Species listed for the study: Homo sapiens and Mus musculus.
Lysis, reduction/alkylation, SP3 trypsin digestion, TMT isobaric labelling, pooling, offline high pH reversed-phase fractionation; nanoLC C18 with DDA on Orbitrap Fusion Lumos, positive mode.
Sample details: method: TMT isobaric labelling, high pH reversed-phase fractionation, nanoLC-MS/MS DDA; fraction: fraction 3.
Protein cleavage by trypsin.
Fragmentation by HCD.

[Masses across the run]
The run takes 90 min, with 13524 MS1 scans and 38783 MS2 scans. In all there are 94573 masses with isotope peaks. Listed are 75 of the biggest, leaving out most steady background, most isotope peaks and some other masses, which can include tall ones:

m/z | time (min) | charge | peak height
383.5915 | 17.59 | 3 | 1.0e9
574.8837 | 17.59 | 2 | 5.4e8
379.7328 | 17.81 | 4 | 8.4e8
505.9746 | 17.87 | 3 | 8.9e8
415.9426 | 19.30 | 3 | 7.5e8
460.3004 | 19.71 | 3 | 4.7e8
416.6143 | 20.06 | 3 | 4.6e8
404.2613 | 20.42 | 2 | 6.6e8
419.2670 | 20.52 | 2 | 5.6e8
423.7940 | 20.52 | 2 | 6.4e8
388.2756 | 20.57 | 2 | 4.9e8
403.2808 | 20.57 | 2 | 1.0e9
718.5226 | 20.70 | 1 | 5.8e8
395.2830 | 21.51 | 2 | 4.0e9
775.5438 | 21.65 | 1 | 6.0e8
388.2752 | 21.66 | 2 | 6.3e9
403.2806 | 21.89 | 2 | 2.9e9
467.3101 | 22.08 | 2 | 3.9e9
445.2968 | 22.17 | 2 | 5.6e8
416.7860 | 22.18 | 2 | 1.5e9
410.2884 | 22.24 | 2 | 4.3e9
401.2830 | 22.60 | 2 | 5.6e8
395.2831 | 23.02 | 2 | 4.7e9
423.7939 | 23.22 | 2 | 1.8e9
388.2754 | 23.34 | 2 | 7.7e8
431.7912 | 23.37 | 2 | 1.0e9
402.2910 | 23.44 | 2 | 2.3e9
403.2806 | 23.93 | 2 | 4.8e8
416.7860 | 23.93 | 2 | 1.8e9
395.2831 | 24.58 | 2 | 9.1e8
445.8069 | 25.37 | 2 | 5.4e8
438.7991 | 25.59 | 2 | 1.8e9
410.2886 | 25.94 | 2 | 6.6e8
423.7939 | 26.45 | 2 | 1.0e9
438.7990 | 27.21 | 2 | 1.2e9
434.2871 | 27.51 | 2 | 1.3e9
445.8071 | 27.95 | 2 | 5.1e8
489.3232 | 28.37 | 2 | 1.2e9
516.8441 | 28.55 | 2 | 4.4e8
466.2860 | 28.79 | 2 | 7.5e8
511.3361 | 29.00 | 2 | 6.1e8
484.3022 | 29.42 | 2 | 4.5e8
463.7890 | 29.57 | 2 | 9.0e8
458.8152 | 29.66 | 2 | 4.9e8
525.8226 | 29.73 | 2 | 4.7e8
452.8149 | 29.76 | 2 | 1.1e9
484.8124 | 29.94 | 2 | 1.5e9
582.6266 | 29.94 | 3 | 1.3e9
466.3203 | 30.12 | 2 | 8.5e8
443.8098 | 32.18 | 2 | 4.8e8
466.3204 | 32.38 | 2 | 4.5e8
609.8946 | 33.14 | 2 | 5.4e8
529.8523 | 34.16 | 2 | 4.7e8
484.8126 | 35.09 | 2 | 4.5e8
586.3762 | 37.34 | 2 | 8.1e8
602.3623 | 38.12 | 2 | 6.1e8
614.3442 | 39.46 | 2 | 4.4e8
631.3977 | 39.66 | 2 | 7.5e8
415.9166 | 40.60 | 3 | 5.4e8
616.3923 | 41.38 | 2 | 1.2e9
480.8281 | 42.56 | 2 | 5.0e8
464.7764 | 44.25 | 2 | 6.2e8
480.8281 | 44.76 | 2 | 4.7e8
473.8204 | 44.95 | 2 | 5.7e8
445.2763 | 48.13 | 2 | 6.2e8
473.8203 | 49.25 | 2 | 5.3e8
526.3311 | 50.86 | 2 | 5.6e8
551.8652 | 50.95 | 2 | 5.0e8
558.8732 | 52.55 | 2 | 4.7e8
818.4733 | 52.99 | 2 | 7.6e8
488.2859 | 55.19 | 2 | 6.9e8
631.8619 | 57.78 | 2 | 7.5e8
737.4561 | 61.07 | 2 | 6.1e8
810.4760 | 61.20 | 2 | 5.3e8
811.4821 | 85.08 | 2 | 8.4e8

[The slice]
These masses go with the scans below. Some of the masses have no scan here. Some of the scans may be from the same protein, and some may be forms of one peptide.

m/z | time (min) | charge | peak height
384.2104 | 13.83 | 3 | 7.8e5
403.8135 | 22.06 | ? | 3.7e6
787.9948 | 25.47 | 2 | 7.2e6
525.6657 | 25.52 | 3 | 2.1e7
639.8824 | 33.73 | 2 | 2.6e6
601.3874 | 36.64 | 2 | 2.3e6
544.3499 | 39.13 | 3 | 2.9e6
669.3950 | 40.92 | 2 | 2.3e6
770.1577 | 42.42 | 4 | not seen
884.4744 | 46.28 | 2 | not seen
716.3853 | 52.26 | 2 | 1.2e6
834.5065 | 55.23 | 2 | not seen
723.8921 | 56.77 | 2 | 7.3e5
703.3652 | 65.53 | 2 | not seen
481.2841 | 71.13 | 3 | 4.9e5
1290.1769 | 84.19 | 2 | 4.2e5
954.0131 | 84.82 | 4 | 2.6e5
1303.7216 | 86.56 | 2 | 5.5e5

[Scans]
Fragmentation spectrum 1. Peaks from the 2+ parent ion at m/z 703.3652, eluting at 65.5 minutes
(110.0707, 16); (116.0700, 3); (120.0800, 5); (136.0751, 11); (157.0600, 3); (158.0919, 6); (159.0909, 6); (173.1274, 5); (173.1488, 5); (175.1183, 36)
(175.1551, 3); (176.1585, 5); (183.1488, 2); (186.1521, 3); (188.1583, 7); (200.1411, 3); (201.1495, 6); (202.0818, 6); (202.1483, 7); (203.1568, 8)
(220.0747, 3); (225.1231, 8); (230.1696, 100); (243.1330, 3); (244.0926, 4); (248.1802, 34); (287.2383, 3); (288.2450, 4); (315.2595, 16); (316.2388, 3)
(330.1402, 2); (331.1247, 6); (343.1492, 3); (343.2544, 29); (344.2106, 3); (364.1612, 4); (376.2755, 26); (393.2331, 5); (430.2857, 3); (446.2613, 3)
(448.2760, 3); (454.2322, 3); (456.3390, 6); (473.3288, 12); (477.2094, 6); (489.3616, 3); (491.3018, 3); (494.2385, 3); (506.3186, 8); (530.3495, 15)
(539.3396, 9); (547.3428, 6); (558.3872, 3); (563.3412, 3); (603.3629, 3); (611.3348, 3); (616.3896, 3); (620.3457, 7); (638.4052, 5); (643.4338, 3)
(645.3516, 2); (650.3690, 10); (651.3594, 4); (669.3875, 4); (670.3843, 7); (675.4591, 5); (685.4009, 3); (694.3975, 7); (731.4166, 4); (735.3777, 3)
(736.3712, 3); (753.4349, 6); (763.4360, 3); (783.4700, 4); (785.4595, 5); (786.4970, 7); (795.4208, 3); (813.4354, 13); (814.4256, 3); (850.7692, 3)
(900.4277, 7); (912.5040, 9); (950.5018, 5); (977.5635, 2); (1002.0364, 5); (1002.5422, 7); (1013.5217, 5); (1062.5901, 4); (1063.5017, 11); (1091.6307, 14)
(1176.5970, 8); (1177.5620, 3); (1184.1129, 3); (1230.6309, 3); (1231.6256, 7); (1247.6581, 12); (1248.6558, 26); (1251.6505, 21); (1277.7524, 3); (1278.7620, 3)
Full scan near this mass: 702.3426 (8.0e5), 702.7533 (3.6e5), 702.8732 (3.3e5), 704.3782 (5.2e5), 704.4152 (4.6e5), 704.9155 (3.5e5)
Suggested sequence: (tmt)-LYGSYVFGDR
ID confidence: good
Protein: Hedgehog-interacting protein (Hhip, Q7TN16)
Peak assignments:
ion	m/z
y1	175.12
y4	494.24
y8	900.43
y9	1063.50
b1	343.25
b2	506.32
b3	563.34
b4	650.37
b5	813.44
b6	912.50
b9	1231.63
y1-17	158.09
y3-17	330.14
y4-17	477.21
b5-18	795.42
a1	315.26
imm F	120.08
imm Y	136.08
whole tag	230.17

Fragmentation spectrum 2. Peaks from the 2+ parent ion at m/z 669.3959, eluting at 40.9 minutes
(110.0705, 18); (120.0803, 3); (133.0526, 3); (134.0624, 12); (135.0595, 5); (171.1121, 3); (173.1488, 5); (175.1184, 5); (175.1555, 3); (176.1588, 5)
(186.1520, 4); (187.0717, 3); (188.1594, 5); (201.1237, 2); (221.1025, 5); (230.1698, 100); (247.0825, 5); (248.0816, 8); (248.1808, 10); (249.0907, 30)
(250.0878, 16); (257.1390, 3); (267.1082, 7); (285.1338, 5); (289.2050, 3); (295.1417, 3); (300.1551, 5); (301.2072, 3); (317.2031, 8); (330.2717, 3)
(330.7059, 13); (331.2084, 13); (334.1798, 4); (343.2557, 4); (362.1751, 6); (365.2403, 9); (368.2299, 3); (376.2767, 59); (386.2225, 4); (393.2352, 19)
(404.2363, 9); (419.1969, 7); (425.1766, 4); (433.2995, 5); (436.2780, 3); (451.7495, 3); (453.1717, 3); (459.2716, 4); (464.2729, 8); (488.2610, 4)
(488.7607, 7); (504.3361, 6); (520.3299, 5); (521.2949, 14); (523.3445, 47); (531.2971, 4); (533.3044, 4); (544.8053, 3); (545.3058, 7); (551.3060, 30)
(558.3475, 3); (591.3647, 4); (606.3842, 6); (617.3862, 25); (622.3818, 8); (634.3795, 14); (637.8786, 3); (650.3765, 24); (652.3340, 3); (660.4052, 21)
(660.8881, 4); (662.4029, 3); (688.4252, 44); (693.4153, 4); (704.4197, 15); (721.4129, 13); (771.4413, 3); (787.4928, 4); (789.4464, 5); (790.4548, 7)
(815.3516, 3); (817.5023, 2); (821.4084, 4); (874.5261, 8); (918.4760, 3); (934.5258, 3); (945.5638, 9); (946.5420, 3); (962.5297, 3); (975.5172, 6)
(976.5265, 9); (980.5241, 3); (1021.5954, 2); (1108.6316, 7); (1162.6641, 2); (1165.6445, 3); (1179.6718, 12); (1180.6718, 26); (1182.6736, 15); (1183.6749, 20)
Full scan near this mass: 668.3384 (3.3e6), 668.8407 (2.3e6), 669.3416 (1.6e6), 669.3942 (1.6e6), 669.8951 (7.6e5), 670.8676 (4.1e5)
Suggested sequence: (tmt)-YAGLSPSGK(tmt)
ID confidence: firm
Protein: MAX gene-associated protein (Mga, A2AWL7)
Peak assignments:
ion	m/z
y1	376.28
y2	433.30
y3	520.33
y4	617.39
y5	704.42
y6	817.50
y7	874.53
y8	945.56
b1	393.24
b2	464.27
b3	521.29
b4	634.38
b5	721.41
a1	365.24
a2	436.28
a4	606.38
a5	693.42
prec-17^2	660.89
whole tag	230.17

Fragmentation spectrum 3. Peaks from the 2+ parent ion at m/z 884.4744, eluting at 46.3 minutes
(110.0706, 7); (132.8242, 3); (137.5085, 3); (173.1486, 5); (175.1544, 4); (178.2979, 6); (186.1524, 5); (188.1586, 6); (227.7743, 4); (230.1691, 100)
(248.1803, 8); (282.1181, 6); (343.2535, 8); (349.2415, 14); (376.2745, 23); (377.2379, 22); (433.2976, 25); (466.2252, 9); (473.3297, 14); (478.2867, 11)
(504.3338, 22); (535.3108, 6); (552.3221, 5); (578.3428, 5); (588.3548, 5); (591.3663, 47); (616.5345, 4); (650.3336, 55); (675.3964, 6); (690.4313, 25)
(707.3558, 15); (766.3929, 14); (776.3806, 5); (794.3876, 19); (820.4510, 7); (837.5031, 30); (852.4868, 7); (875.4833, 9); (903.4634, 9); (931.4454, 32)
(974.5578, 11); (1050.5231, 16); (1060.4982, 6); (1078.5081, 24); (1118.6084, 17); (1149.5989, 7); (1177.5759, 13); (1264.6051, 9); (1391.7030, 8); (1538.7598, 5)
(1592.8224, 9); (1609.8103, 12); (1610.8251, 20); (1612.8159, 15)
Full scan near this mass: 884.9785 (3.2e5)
Suggested sequence: (tmt)-FTGDGSHFVSAGK(tmt)
ID confidence: firm
Protein: WD repeat-containing protein 18 (Wdr18, Q4VBE8)
Peak assignments:
ion	m/z
y1	376.27
y2	433.30
y3	504.33
y4	591.37
y5	690.43
y6	837.50
y7	974.56
y9	1118.61
y12	1391.70
b1	377.24
b2	478.29
b3	535.31
b4	650.33
b5	707.36
b6	794.39
b7	931.45
b7^2	466.23
b8	1078.51
b9	1177.58
b10	1264.61
b6-18	776.38
b8-18	1060.50
a1	349.24
a6	766.39
a8	1050.52
internal-GSH	282.12
imm H	110.07
whole tag	230.17

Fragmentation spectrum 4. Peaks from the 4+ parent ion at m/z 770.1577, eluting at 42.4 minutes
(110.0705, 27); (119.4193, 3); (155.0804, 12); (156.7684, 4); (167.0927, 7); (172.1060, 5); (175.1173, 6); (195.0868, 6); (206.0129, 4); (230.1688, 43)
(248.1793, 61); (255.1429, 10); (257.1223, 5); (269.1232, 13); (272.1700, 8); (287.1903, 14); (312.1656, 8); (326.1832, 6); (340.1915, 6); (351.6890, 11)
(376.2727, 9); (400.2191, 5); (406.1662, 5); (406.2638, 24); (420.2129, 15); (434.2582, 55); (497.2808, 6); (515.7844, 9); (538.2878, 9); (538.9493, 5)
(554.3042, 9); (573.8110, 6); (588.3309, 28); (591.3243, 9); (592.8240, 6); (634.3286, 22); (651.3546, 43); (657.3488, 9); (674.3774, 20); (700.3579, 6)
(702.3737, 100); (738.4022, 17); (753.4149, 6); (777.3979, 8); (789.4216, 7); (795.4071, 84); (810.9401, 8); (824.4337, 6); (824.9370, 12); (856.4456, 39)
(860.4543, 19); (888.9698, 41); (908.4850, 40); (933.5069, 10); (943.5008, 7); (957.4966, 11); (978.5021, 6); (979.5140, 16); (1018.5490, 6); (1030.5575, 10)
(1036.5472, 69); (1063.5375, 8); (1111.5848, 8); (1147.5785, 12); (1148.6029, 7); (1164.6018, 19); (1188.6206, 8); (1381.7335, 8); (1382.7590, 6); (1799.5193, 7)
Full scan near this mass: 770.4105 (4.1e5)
Suggested sequence: none found

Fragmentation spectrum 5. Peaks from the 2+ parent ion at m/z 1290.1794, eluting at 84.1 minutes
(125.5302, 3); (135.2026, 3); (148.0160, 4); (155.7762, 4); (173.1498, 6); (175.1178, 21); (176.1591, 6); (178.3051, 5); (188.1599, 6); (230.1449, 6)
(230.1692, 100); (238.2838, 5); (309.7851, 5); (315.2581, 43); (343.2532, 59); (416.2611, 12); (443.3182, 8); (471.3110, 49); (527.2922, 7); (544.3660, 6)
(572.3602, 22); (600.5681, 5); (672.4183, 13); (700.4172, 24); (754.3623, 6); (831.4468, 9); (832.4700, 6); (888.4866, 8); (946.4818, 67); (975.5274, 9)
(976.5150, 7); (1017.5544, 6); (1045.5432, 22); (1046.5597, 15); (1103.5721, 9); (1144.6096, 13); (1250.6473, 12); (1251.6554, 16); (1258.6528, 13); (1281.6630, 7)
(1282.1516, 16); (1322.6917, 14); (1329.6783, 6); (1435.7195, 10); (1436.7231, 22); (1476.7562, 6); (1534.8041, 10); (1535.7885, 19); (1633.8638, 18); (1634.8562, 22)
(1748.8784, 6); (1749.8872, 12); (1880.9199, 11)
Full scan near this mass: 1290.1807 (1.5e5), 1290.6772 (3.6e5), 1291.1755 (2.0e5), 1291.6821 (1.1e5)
Suggested sequence: (tmt)-IQTQMDVVNAFQSGSSIQGALR
ID confidence: firm
Protein: Isoform D of Plasma membrane calcium-transporting ATPase 1 (ATP2B1, P20020-1, Homo sapiens) (or a close relative)
Peak assignments:
ion	m/z
y1	175.12
y4	416.26
y9	888.49
y10	975.53
y11	1103.57
y12	1250.65
y14	1435.72
y15	1534.80
y16	1633.86
b1	343.25
b2	471.31
b3	572.36
b4	700.42
b5	831.45
b6	946.48
b7	1045.54
b8	1144.61
b9	1258.65
b10	1329.68
b11	1476.76
b14	1748.88
y5-17	527.29
a1	315.26
a2	443.32
a3	544.37
a4	672.42
a7	1017.55
prec-17^2	1281.66
whole tag	230.17
y12+i	1251.66
y16+i	1634.86
b14+i	1749.89

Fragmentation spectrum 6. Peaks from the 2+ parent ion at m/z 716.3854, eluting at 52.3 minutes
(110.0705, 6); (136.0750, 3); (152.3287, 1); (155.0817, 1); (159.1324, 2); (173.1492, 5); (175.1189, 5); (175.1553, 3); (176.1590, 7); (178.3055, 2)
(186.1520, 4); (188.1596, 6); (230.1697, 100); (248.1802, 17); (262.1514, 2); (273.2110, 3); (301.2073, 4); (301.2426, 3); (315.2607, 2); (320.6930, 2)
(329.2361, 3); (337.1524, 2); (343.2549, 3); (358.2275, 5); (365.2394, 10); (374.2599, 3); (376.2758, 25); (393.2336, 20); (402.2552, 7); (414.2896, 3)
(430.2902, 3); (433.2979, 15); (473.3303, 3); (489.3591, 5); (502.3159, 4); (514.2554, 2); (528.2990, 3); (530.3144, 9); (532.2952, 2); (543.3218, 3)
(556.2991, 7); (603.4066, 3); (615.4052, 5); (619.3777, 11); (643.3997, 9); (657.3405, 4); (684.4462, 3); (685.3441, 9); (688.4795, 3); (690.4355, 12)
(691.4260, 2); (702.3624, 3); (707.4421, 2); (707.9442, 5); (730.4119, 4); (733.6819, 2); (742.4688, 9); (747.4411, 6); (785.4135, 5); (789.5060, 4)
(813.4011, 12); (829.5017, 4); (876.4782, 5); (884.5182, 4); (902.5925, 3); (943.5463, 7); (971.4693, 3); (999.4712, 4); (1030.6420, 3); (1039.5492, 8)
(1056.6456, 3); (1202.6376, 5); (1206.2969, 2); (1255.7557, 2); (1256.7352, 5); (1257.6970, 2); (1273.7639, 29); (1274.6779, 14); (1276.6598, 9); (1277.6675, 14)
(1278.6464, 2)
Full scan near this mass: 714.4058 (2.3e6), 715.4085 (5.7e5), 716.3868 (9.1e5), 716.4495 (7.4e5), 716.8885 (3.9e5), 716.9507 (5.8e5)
Suggested sequence: (tmt)-YYEQWGK(tmt)
ID confidence: firm
Protein: Heterogeneous nuclear ribonucleoproteins A2/B1 (Hnrnpa2b1, O88569)
Peak assignments:
ion	m/z
y1	376.28
y2	433.30
y3	619.38
y4	747.44
y5	876.48
y6	1039.55
b1	393.23
b2	556.30
b3	685.34
b4	813.40
b5	999.47
y4-17	730.41
a1	365.24
a2	528.30
a3	657.34
imm Y	136.08
whole tag	230.17

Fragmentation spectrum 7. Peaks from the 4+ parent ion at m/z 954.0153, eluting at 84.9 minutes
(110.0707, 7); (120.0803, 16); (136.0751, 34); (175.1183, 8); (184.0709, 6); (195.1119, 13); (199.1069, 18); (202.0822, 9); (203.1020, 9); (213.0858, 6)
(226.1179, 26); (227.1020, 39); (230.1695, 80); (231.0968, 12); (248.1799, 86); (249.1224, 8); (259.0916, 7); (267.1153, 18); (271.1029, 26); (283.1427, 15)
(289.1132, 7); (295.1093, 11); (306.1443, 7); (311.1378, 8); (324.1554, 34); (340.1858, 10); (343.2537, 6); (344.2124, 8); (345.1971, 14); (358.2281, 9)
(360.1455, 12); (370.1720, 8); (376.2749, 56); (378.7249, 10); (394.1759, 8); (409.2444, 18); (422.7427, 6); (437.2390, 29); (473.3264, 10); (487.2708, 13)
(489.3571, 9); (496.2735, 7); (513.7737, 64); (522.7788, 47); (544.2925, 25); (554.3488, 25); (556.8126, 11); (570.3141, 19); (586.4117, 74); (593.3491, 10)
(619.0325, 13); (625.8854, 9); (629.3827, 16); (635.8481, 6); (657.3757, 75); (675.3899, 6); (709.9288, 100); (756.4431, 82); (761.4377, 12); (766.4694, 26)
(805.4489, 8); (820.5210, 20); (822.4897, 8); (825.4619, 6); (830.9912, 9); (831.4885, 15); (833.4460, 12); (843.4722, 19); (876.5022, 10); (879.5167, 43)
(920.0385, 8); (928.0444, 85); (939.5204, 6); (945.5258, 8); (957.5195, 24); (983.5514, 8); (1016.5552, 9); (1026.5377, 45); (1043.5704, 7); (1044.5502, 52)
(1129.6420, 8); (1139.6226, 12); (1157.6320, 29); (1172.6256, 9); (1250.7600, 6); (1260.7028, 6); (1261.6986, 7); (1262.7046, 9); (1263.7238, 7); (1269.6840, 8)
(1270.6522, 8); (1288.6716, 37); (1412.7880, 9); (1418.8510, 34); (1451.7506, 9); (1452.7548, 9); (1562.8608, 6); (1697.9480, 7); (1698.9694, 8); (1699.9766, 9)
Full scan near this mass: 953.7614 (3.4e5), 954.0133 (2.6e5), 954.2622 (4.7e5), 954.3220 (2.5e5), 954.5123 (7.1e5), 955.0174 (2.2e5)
Suggested sequence: no confident match

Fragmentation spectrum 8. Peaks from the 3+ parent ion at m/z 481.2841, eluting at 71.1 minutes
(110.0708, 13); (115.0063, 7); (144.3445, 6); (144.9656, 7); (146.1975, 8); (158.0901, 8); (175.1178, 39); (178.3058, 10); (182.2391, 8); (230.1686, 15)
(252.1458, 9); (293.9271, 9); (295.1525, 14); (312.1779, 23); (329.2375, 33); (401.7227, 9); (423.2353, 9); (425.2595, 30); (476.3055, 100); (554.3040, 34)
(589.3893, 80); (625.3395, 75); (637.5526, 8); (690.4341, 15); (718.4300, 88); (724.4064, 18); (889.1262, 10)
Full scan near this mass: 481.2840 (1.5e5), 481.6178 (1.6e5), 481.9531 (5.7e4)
Suggested sequence: (tmt)-VFLEVAELHR
ID confidence: firm
Protein: Hedgehog-interacting protein (Hhip, Q7TN16)
Peak assignments:
ion	m/z
y1	175.12
y2	312.18
y3	425.26
y4	554.30
y5	625.34
y6	724.41
b1	329.24
b2	476.31
b3	589.39
b4	718.43
y1-17	158.09
y2-17	295.15
a4	690.43
imm H	110.07
whole tag	230.17

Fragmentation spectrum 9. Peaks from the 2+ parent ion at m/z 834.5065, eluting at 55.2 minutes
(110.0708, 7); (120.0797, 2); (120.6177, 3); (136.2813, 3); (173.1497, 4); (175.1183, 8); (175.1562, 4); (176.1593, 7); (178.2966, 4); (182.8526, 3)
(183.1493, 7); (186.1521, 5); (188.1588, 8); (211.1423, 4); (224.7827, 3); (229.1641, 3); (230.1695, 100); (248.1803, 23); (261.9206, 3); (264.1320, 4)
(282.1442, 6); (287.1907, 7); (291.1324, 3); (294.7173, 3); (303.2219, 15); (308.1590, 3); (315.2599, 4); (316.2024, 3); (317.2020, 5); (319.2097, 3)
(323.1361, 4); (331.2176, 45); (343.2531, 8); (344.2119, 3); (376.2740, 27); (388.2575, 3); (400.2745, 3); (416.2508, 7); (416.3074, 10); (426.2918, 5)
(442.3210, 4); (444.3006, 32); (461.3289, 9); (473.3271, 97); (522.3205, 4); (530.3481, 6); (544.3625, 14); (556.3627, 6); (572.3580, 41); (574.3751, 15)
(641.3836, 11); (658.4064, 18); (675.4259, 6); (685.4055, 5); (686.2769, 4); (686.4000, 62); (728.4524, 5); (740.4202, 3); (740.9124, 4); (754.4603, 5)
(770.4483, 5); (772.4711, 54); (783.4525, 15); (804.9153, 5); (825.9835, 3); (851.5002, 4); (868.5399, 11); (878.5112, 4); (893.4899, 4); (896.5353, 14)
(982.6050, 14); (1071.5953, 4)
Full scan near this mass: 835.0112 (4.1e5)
Suggested sequence: (tmt)-TLQNPLPTTPK(tmt)
ID confidence: firm
Protein: Zinc finger protein 106 (Znf106, O88466)
Peak assignments:
ion	m/z
y1	376.27
y2	473.33
y3	574.38
y4	675.43
y5	772.47
y7	982.61
b1	331.22
b2	444.30
b3	572.36
b4	686.40
b5	783.45
b6	896.54
y3-18	556.36
y5-18	754.46
y6-17	868.54
b2-18	426.29
a1	303.22
a2	416.31
a3	544.36
a4	658.41
prec-17^2	825.98
internal-PL-28	183.15
internal-PL	211.14
whole tag	230.17

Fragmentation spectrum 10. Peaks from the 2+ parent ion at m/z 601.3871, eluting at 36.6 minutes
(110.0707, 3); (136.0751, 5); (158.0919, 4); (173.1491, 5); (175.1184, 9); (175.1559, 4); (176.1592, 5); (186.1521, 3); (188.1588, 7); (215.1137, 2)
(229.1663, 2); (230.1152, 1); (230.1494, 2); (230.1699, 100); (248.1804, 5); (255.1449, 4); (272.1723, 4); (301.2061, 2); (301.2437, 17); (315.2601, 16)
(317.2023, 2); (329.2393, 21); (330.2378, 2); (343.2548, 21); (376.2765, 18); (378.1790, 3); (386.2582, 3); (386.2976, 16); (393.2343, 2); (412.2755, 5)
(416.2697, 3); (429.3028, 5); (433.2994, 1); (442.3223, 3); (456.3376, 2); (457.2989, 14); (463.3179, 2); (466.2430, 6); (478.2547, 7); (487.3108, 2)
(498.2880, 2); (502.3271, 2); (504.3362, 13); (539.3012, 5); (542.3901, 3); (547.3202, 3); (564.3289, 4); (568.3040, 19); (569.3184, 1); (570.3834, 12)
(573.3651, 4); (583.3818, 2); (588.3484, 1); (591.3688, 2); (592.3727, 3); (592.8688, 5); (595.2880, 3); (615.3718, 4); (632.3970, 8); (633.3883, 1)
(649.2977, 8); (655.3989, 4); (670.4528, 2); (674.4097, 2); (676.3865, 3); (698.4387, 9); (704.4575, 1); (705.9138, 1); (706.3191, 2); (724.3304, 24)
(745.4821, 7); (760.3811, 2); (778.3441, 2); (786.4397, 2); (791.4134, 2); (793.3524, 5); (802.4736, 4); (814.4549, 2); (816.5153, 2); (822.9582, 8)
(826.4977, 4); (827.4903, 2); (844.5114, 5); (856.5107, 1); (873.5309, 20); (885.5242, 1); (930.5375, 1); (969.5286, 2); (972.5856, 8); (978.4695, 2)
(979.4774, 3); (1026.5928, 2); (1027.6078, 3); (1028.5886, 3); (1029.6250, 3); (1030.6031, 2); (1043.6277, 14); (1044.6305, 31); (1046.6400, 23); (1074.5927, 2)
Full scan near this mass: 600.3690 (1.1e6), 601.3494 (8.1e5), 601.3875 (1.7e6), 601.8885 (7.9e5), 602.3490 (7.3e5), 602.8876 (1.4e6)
Suggested sequence: (tmt)-VGALQQK(tmt)
ID confidence: firm
Protein: MAX gene-associated protein (Mga, A2AWL7)
Peak assignments:
ion	m/z
y1	376.28
y2	504.34
y3	632.40
y4	745.48
y5	816.52
y6	873.53
b1	329.24
b2	386.26
b3	457.30
b4	570.38
b5	698.44
b6	826.50
y2-17	487.31
y3-17	615.37
y6-17	856.51
a1	301.24
a3	429.30
a4	542.39
prec-17^2	592.87
whole tag	230.17

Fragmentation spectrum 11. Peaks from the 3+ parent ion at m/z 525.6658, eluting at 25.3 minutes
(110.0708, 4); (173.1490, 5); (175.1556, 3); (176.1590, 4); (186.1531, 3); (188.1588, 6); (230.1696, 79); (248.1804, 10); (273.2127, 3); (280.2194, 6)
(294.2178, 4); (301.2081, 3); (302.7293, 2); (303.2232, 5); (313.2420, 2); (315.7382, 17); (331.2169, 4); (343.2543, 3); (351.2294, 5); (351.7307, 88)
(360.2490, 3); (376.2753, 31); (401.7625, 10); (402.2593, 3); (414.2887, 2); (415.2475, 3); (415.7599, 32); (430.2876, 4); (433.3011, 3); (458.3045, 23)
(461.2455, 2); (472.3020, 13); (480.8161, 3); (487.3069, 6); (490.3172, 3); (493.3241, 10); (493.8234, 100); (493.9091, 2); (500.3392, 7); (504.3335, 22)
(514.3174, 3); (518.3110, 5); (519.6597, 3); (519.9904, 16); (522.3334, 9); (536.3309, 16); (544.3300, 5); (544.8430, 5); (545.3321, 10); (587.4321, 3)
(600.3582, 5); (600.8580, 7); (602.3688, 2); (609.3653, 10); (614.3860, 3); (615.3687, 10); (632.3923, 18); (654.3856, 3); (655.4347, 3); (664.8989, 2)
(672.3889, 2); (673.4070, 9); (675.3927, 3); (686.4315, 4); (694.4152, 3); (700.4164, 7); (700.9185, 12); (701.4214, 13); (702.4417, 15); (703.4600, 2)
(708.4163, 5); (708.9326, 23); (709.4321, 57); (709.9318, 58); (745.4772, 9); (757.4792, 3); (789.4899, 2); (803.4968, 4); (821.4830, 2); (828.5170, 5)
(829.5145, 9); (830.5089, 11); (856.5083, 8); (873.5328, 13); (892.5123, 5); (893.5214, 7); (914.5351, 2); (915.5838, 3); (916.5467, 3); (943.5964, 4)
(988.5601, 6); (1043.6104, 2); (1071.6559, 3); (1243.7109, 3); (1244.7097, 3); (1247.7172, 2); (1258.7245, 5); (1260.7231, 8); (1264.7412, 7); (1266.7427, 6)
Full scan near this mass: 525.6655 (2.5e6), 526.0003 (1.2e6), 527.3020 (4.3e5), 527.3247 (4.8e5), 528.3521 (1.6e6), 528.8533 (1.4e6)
Suggested sequence: (tmt)-K(tmt)DQLQQK(tmt)
ID confidence: firm
Protein: WD repeat-containing protein 18 (Wdr18, Q4VBE8)
Peak assignments:
ion	m/z
y1	376.28
y2	504.33
y3	632.39
y4	745.48
y5	873.53
y6	988.56
b1	587.43
b1^2	294.22
b2^2	351.73
b3	830.51
b3^2	415.76
b4	943.60
b4^2	472.30
b5	1071.66
b5^2	536.33
b6^2	600.36
y2-17	487.31
y3-18	614.39
y3-17	615.37
y5-17	856.51
prec-18^3	519.66
prec-17^3	519.99
whole tag	230.17
b6^2+i	600.86

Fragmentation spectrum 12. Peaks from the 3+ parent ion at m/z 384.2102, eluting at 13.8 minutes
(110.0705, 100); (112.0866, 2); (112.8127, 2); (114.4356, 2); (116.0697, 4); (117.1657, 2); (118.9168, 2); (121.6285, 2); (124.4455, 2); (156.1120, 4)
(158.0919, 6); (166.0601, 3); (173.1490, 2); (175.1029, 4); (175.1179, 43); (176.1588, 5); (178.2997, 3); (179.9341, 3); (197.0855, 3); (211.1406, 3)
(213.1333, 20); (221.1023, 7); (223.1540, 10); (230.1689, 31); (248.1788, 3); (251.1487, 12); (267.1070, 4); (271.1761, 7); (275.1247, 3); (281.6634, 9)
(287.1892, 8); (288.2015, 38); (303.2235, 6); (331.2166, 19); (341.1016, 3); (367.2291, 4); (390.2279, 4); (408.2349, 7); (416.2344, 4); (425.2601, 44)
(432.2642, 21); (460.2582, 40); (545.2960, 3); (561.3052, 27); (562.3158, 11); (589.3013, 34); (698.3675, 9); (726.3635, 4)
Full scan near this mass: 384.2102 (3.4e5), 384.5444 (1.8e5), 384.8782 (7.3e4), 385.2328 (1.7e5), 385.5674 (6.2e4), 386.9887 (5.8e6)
Suggested sequence: (tmt)-TEEHHLR
ID confidence: firm
Protein: Heterogeneous nuclear ribonucleoproteins A2/B1 (Hnrnpa2b1, O88569) (or a close relative)
Peak assignments:
ion	m/z
y1	175.12
y2	288.20
y3	425.26
y3^2	213.13
y4	562.32
y4^2	281.66
b1	331.22
b2	460.26
b3	589.30
b4	726.36
y1-17	158.09
y2-17	271.18
y3-17	408.23
y4-17	545.30
a1	303.22
a2	432.26
a3	561.31
a4	698.37
internal-HL-28	223.15
internal-HL	251.15
internal-EH	267.11
internal-HH	275.12
imm H	110.07
imm R-17	112.09
whole tag	230.17

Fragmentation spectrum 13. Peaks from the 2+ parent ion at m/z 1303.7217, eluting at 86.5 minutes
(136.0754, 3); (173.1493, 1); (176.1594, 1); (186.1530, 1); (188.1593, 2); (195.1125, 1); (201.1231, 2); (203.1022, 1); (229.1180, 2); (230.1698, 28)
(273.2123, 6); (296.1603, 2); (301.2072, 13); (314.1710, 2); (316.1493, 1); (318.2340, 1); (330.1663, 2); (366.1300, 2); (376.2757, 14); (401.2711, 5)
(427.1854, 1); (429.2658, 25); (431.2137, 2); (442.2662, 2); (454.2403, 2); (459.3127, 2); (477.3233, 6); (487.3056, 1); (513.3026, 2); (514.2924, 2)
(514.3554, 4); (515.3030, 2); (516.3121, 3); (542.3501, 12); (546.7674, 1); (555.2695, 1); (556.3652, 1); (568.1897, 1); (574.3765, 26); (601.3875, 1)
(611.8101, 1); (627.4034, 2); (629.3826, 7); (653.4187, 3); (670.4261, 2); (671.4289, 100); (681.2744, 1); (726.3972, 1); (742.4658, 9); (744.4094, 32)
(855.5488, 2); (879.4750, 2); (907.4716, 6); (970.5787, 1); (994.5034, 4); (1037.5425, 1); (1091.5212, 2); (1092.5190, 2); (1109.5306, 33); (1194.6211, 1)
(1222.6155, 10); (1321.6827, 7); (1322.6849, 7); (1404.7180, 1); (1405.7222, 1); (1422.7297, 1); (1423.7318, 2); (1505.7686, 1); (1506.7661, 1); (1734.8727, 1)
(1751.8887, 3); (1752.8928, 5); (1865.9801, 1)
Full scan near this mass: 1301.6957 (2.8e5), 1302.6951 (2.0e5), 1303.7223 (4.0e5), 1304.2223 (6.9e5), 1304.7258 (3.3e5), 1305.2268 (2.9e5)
Suggested sequence: (tmt)-AQLSDYSDIVTTLDLAPPTK(tmt)
ID confidence: firm
Protein: Double-strand-break repair protein rad21 homolog (Rad21, Q61550)
Peak assignments:
ion	m/z
y1	376.28
y2	477.32
y3	574.38
y4	671.43
y5	742.47
y6	855.55
y7	970.58
b1	301.21
b2	429.27
b3	542.35
b4	629.38
b5	744.41
b6	907.47
b7	994.50
b8	1109.53
b9	1222.62
b10	1321.68
b11	1422.73
b14	1751.89
y2-18	459.31
y3-18	556.37
y4-18	653.42
b5-18	726.40
b8-18	1091.52
b11-18	1404.72
b12-18	1505.77
b14-17	1734.87
a1	273.21
a2	401.27
a3	514.36
a4	601.39
a6	879.48
a9	1194.62
internal-PP	195.11
internal-LS	201.12
internal-TT	203.10
internal-DI	229.12
internal-PPT	296.16
internal-LSD	316.15
internal-TLD	330.17
internal-SDY	366.13
internal-TTLD	431.21
imm Y	136.08
whole tag	230.17
b8-18+i	1092.52
b10+i	1322.68
b11-18+i	1405.72
b11+i	1423.73
b12-18+i	1506.77
b14+i	1752.89

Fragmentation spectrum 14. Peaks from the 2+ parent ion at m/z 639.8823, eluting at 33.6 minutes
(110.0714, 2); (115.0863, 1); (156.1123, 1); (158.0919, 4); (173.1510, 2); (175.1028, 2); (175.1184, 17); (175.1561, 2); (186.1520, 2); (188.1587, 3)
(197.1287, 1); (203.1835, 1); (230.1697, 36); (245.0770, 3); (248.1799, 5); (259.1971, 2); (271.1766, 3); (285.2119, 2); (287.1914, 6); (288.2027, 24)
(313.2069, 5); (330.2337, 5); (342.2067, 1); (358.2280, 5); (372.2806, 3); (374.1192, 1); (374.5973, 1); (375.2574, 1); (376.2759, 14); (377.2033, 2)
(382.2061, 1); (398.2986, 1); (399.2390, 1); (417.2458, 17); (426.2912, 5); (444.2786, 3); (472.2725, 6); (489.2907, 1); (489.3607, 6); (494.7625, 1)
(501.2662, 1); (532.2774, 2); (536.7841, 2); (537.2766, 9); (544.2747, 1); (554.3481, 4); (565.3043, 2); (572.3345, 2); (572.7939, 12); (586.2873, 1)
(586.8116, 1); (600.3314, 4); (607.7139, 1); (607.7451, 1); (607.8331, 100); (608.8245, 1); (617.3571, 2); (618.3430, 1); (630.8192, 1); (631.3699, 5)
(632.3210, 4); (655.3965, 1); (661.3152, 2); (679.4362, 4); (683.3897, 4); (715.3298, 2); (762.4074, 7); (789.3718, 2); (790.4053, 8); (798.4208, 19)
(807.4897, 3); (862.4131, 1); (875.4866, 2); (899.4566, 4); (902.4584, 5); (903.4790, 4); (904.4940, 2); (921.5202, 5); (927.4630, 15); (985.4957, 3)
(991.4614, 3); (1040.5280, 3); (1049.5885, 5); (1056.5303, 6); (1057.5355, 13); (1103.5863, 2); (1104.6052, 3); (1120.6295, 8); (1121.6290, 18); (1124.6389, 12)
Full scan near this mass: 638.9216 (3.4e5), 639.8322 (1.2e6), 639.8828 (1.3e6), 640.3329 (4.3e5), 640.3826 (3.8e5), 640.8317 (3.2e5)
Suggested sequence: (tmt)-GANQW(kyn)IK(tmt)
ID confidence: fair
Protein: Pyruvate dehydrogenase E1 component subunit alpha, somatic form, mitochondrial (Pdha1, P35486), if the peptide is right
Peak assignments:
ion	m/z
y1	376.28
y2	489.36
y3	679.44
y4	807.49
b1	287.19
b2	358.23
b3	472.27
b4	600.33
b5	790.41
a1	259.20
a2	330.23
a3	444.28
a4	572.33
a5	762.41
prec-17^2	631.37
whole tag	230.17

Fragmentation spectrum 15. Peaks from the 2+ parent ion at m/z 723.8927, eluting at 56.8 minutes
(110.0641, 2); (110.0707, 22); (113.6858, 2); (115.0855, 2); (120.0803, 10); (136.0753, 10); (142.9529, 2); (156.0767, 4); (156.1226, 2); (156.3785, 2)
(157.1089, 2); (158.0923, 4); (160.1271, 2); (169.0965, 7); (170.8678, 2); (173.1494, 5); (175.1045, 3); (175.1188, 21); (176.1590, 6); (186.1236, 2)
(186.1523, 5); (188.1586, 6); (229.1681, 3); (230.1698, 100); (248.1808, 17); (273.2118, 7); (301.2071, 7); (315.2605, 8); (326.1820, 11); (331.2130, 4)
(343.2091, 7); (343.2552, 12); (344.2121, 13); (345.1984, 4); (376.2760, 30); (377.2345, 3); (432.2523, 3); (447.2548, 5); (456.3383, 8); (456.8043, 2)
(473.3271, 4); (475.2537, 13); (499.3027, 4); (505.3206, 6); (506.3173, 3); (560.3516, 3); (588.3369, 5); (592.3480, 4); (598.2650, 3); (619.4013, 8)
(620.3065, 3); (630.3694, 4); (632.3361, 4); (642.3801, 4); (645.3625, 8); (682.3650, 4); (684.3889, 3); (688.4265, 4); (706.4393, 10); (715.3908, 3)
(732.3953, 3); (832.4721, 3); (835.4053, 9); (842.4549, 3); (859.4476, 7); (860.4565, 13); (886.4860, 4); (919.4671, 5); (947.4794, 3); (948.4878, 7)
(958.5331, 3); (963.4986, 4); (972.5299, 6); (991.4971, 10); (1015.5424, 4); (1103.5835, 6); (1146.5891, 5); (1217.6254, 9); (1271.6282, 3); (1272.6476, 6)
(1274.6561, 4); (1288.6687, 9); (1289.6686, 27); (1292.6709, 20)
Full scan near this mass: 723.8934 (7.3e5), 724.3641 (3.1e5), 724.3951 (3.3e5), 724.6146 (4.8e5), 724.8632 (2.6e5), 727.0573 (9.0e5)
Suggested sequence: (tmt)-NMLGSQMLPAR
ID confidence: firm
Protein: WD repeat-containing protein 18 (Wdr18, Q4VBE8)
Peak assignments:
ion	m/z
y1	175.12
y3	343.21
y6	715.39
y8	859.45
y9	972.53
y10	1103.58
b1	344.21
b2	475.25
b3	588.34
b4	645.36
b5	732.40
b6	860.46
b7	991.50
b10	1272.65
y1-18	157.11
y1-17	158.09
y3-17	326.18
b6-18	842.45
a2	447.25
a3	560.35
a7	963.50
whole tag	230.17

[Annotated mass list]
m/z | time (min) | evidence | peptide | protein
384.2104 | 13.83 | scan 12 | (tmt)-TEEHHLR | Hnrnpa2b1 (or a close relative)
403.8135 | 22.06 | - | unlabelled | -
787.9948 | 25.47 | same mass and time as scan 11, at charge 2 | (tmt)-K(tmt)DQLQQK(tmt) | Wdr18
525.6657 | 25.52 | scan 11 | (tmt)-K(tmt)DQLQQK(tmt) | Wdr18
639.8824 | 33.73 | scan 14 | (tmt)-GANQW(kyn)IK(tmt) (uncertain) | Pdha1, if the peptide is right
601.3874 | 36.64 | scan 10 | (tmt)-VGALQQK(tmt) | Mga
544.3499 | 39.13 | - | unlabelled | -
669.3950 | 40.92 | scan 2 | (tmt)-YAGLSPSGK(tmt) | Mga
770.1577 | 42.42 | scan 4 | unlabelled | -
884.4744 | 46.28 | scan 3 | (tmt)-FTGDGSHFVSAGK(tmt) | Wdr18
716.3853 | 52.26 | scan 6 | (tmt)-YYEQWGK(tmt) | Hnrnpa2b1
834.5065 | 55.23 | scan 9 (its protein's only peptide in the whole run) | (tmt)-TLQNPLPTTPK(tmt) | Znf106 (rests on one peptide)
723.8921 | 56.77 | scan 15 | (tmt)-NMLGSQMLPAR | Wdr18
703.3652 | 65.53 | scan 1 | (tmt)-LYGSYVFGDR | Hhip
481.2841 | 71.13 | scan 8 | (tmt)-VFLEVAELHR | Hhip
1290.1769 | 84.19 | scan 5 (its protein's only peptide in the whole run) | (tmt)-IQTQMDVVNAFQSGSSIQGALR | ATP2B1 (or a close relative) (rests on one peptide)
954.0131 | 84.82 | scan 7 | unlabelled | -
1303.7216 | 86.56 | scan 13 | (tmt)-AQLSDYSDIVTTLDLAPPTK(tmt) | Rad21

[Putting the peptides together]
- Scans 1 and 8: 2 peptides of Hedgehog-interacting protein (Hhip, Q7TN16). These scans cover residues 341-350 and 505-514 of its 700 residues.
- Scans 2 and 10: 2 peptides of MAX gene-associated protein (Mga, A2AWL7). These scans cover residues 1446-1454 and 1538-1544 of its 3003 residues.
- Scans 3, 11 and 15: 3 peptides of WD repeat-containing protein 18 (Wdr18, Q4VBE8). These scans cover residues 70-76, 129-141 and 390-400 of its 431 residues.
- Scans 6 and 12: 2 peptides of Heterogeneous nuclear ribonucleoproteins A2/B1 (Hnrnpa2b1, O88569). These scans cover residues 40-46 and 123-129 of its 353 residues. 1 of the peptides could also come from a close relative.